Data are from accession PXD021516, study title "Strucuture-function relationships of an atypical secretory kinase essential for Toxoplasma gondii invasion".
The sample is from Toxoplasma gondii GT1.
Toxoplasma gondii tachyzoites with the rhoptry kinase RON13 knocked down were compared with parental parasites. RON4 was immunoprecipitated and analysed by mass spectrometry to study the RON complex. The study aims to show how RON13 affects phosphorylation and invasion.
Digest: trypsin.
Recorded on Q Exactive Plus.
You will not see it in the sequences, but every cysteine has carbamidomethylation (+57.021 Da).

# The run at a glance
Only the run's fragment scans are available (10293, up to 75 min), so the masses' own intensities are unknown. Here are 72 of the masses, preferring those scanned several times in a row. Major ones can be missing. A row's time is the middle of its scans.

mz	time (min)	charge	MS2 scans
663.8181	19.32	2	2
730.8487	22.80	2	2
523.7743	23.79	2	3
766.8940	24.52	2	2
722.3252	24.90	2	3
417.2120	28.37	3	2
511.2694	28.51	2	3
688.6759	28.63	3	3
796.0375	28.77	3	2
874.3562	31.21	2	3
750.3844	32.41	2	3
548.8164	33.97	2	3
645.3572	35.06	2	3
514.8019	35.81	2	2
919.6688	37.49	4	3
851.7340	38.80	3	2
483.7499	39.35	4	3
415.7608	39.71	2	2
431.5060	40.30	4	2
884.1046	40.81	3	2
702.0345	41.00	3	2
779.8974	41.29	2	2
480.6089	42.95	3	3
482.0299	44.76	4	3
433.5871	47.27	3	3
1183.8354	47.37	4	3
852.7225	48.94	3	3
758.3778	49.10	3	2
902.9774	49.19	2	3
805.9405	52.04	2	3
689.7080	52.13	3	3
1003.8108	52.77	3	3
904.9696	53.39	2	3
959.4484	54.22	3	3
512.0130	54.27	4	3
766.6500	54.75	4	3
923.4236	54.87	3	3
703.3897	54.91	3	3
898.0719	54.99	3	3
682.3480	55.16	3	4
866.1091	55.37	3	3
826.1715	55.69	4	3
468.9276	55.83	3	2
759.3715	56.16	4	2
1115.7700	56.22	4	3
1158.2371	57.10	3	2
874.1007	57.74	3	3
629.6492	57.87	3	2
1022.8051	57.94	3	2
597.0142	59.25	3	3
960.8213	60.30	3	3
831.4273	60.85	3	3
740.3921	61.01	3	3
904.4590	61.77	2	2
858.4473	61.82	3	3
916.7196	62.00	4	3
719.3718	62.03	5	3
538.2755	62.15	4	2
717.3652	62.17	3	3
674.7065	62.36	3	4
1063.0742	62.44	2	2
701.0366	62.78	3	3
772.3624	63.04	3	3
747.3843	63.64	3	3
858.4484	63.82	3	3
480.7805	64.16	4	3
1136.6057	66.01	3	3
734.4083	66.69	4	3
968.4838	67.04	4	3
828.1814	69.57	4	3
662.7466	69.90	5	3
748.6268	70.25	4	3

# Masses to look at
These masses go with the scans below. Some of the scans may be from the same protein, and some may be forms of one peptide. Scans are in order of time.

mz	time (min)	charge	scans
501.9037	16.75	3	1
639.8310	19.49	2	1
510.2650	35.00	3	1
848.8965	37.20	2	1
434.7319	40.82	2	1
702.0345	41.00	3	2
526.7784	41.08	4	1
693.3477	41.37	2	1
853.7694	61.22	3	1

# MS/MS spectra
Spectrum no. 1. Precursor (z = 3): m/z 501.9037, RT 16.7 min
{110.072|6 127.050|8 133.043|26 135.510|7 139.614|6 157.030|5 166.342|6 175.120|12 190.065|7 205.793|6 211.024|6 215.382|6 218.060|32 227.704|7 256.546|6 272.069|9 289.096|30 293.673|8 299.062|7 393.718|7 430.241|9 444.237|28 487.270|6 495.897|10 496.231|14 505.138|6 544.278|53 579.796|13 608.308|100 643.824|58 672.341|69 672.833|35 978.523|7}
Peptide candidates:
1. CGAGAAETAERPSAR 0.99
Peak labels:
y1: 175.120
y4: 430.241
y5^2+: 293.673
y7^2+: 393.718
y8^2+: 444.237
y10^2+: 544.278
y11^2+: 579.796
y12^2+: 608.308
y13^2+: 643.824
y14^2+: 672.341
b2: 218.060
b3: 289.096
a1: 133.043
a2: 190.065
precursor-H2O^3+: 495.897
precursor-NH3^3+: 496.231

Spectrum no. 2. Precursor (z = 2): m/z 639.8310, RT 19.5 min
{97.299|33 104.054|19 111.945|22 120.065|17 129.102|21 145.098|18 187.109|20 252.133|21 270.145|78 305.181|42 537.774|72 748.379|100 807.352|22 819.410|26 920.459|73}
Peptide candidates:
1. VSTATAGGETVSAK 0.90
Peak labels:
y3: 305.181
y8: 748.379
y9: 819.410
y10: 920.459
b2: 187.109
y1-H2O: 129.102
y12-H2O^2+: 537.774
b3-H2O: 270.145

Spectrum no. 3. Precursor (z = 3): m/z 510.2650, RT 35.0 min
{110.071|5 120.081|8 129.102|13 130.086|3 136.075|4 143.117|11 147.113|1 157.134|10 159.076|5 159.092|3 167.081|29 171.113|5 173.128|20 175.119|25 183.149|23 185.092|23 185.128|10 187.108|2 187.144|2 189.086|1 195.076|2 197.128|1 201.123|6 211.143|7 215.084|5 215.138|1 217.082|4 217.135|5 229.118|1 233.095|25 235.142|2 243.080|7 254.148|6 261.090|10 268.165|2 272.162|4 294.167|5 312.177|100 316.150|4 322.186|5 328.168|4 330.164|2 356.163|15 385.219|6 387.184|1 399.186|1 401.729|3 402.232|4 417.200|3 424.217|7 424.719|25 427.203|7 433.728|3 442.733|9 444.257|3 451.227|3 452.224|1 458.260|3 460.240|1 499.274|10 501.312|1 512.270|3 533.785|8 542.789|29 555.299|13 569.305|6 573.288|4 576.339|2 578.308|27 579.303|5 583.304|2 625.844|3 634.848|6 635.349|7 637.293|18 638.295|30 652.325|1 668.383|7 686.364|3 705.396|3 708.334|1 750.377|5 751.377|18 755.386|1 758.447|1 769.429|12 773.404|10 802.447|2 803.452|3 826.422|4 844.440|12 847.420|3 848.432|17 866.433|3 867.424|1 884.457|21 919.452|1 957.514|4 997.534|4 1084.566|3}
Peptide candidates:
1. EMLASIDTLKDHR 0.99
Peak labels:
y1: 175.119
y2: 312.177
y3: 427.203
y4: 555.299
y5: 668.383
y6: 769.429
y6^2+: 385.219
y7: 884.457
y7^2+: 442.733
y8: 997.534
y8^2+: 499.274
y9: 1084.566
y9^2+: 542.789
y10^2+: 578.308
y11^2+: 634.848
b2: 261.090
y2-H2O: 294.167
y7-NH3: 867.424
y7-H2O^2+: 433.728
y9-H2O^2+: 533.785
y10-H2O^2+: 569.305
y11-H2O^2+: 625.844
b2-H2O: 243.080
b3-H2O: 356.163
a2: 233.095
internal-LA-CO: 157.134
internal-AS: 159.076
internal-SI-CO: 173.128
internal-LA: 185.128
internal-TL-CO: 187.144
internal-DT-CO: 189.086
internal-TL-H2O: 197.128
internal-SI: 201.123
internal-TL: 215.138
internal-DT: 217.082
internal-ID: 229.118
internal-LAS-H2O: 254.148
internal-LAS: 272.162
internal-SID: 316.150
internal-IDT: 330.164
internal-ASID: 387.184
internal-SIDT: 417.200
internal-DTLK: 458.260
immonium H: 110.071
y11^2+ M+1: 635.349

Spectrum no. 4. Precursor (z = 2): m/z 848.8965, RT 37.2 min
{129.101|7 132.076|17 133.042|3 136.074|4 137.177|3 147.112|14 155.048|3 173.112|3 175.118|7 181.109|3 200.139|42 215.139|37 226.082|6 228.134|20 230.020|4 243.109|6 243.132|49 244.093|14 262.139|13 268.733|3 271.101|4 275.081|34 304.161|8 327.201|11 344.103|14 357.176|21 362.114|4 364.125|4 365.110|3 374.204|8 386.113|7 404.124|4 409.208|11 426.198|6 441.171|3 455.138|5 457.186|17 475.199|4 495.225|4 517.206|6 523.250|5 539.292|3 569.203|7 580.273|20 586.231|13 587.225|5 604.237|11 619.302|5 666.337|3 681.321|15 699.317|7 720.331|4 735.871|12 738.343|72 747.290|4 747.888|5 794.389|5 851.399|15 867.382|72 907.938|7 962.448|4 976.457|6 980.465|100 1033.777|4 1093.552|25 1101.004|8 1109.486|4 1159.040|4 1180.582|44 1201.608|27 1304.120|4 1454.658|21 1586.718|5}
Peptide candidates:
1. IENCSIIEGTGNFDK 0.99
Peak labels:
y1: 147.112
y2: 262.139
y3: 409.208
y4: 523.250
y5: 580.273
y6: 681.321
y7: 738.343
y8: 867.382
y9: 980.465
y10: 1093.552
y11: 1180.582
y13: 1454.658
b2: 243.132
b3: 357.176
b4: 517.206
b5: 604.237
y1-H2O: 129.101
y7-H2O: 720.331
y9-H2O: 962.448
b5-H2O: 586.231
b6-H2O: 699.317
a2: 215.139
internal-EN-H2O: 226.082
internal-EN: 244.093
internal-NC: 275.081
internal-NCS-H2O: 344.103
internal-NCS: 362.114
internal-ENC-H2O: 386.113
internal-ENC: 404.124
internal-NCSI: 475.199
immonium C(cam): 133.042

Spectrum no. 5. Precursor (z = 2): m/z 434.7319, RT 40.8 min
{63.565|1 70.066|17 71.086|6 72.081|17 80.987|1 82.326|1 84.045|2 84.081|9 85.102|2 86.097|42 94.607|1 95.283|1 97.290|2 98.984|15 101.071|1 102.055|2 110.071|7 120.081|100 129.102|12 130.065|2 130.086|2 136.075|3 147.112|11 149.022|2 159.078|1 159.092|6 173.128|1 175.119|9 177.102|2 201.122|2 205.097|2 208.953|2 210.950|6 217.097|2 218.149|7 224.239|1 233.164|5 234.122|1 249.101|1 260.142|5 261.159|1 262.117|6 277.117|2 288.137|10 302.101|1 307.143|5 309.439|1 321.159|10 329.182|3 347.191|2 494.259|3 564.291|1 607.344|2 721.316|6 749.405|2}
Peptide candidates:
1. FNIFEAK 0.98
Peak labels:
y1: 147.112
y2: 218.149
y3: 347.191
y4: 494.259
y5: 607.344
b2: 262.117
y1-H2O: 129.102
y1-NH3: 130.086
y2-NH3: 201.122
y3-H2O: 329.182
a2: 234.122
internal-IF-CO: 233.164
internal-IF: 261.159
internal-FE: 277.117
immonium E-H2O: 84.045
immonium K-NH3: 84.081
immonium L/I: 86.097
immonium E: 102.055
immonium F: 120.081

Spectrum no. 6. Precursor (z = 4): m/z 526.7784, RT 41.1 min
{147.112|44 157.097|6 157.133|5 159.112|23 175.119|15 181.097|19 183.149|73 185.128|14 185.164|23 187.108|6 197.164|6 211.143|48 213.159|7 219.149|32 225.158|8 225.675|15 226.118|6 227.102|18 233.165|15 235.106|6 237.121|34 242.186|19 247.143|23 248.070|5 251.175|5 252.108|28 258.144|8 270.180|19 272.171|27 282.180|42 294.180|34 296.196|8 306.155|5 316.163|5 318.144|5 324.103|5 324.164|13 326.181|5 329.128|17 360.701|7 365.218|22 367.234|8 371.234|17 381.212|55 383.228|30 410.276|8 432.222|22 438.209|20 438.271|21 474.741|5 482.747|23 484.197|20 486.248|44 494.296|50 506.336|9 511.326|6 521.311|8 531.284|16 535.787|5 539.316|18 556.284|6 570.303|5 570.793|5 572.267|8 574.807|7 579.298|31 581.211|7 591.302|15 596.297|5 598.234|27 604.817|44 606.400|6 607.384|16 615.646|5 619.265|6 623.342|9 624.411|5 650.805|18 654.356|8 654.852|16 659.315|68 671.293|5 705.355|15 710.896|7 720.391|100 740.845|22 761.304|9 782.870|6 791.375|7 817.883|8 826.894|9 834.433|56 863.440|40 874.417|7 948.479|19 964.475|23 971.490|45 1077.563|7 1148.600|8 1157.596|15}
Peptide candidates:
1. LKPLATYCSVHNPEISFK 0.99
Peak labels:
y1: 147.112
y2: 294.180
y3: 381.212
y4: 494.296
y5: 623.342
y6: 720.391
y6^2+: 360.701
y7: 834.433
y8: 971.490
y8^2+: 486.248
y9^2+: 535.787
y10: 1157.596
y10^2+: 579.298
y11^2+: 659.315
y12^2+: 740.845
y13^2+: 791.375
y14^2+: 826.894
b2: 242.186
b6: 624.411
y10-H2O^2+: 570.303
y10-NH3^2+: 570.793
y11-NH3^2+: 650.805
y13-NH3^2+: 782.870
y14-H2O^2+: 817.883
y15-H2O^2+: 874.417
b2-NH3: 225.158
b5-NH3: 506.336
b6-H2O: 606.400
b6-NH3: 607.384
internal-PLA: 282.180
internal-SVH-H2O: 306.155
internal-SVH: 324.164
internal-PLAT: 383.228
internal-KPLA: 410.276
internal-SVHN: 438.209
internal-CSVH: 484.197

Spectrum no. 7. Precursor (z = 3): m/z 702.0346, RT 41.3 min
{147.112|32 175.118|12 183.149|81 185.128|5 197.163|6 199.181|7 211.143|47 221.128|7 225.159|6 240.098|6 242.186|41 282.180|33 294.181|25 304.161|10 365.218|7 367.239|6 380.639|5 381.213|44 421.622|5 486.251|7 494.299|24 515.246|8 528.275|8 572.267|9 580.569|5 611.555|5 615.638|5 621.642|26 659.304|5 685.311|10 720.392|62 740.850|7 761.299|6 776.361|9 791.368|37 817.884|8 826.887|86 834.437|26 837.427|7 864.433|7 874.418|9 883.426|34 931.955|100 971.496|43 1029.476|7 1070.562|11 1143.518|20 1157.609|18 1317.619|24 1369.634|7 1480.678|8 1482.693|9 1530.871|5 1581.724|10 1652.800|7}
The same neutral mass as scan 6, in a different charge state and at about the same time. Recurring here: that scan's y7, y8, y8^2+, y10, y11^2+, y12^2+, y13^2+ and y14^2+.
Peptide candidates:
1. LKPLATYCSVHNPEISFK 0.99
Peak labels:
y1: 147.112
y2: 294.181
y3: 381.213
y4: 494.299
y6: 720.392
y7: 834.437
y8: 971.496
y8^2+: 486.251
y9: 1070.562
y10: 1157.609
y11: 1317.619
y11^2+: 659.304
y12: 1480.678
y12^2+: 740.850
y13: 1581.724
y13^2+: 791.368
y14: 1652.800
y14^2+: 826.887
y15^2+: 883.426
y16^2+: 931.955
y16^3+: 621.642
b2: 242.186
y14-H2O^2+: 817.884
y15-H2O^2+: 874.418
b2-NH3: 225.159
internal-PL-CO: 183.149
internal-LA: 185.128
internal-PL: 211.143
internal-PLA: 282.180

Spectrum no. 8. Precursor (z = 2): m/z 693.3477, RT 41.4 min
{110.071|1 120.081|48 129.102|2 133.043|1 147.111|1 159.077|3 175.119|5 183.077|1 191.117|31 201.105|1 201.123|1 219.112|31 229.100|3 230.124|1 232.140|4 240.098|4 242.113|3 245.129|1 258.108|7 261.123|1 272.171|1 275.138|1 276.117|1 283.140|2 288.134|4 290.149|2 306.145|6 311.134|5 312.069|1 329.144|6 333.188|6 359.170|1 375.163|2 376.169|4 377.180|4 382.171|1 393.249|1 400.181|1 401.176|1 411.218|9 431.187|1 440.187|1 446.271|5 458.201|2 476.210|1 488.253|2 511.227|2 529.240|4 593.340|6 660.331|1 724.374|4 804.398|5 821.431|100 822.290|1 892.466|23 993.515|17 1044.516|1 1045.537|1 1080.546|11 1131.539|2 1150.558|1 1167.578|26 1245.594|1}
Peptide candidates:
1. FASSTAPMFITGR 0.99
Peak labels:
y1: 175.119
y2: 232.140
y3: 333.188
y4: 446.271
y5: 593.340
y6: 724.374
y7: 821.431
y7^2+: 411.218
y8: 892.466
y9: 993.515
y10: 1080.546
y11: 1167.578
b2: 219.112
b3: 306.145
y7-NH3: 804.398
y9-H2O^2+: 488.253
y11-NH3: 1150.558
b2-H2O: 201.105
b3-H2O: 288.134
b4-H2O: 375.163
b5-H2O: 476.210
a2: 191.117
internal-AS: 159.077
internal-PM: 229.100
internal-SST-H2O: 258.108
internal-SST: 276.117
internal-PMF: 376.169
immonium F: 120.081

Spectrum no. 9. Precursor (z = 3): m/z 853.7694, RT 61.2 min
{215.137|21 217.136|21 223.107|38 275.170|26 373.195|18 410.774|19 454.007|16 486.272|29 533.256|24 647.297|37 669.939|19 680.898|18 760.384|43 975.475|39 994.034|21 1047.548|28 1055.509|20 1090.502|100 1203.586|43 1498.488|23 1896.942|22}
Peptide candidates:
1. LMQLLEEDTVAILDSQLNEEQK 0.90
Peak labels:
y2: 275.170
y4: 533.256
y5: 647.297
y6: 760.384
y8: 975.475
y9: 1090.502
y10: 1203.586
b3: 373.195
b4: 486.272
b9-H2O: 1055.509
a2: 217.136

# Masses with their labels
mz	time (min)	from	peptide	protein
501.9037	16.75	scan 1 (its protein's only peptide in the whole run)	CGAGAAETAERPSAR	Uncharacterized protein (S7V3T8) (rests on one peptide)
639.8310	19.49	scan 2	VSTATAGGETVSAK	TGRH88_065850
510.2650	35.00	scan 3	EMLASIDTLKDHR	NTP1
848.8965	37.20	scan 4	IENCSIIEGTGNFDK	NTP1
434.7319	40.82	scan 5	FNIFEAK	TGRH88_065850
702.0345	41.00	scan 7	LKPLATYCSVHNPEISFK	NTP1
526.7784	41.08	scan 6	LKPLATYCSVHNPEISFK	NTP1
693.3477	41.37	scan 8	FASSTAPMFITGR	NTP1
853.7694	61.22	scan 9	LMQLLEEDTVAILDSQLNEEQK	NTP1

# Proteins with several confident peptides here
- Scans 2 and 5: 2 peptides of Thrombospondin type 1 domain-containing protein (TGRH88_065850, A0A7J6JXE5). These scans cover residues 814-820 and 922-935 of its 1218 residues.
- Scans 3, 4, 6, 7, 8 and 9: 5 peptides of Nucleoside-triphosphatase 2 (NTP1, Q27895). These scans cover residues 152-173, 389-406, 430-444 and 480-505 of its 628 residues.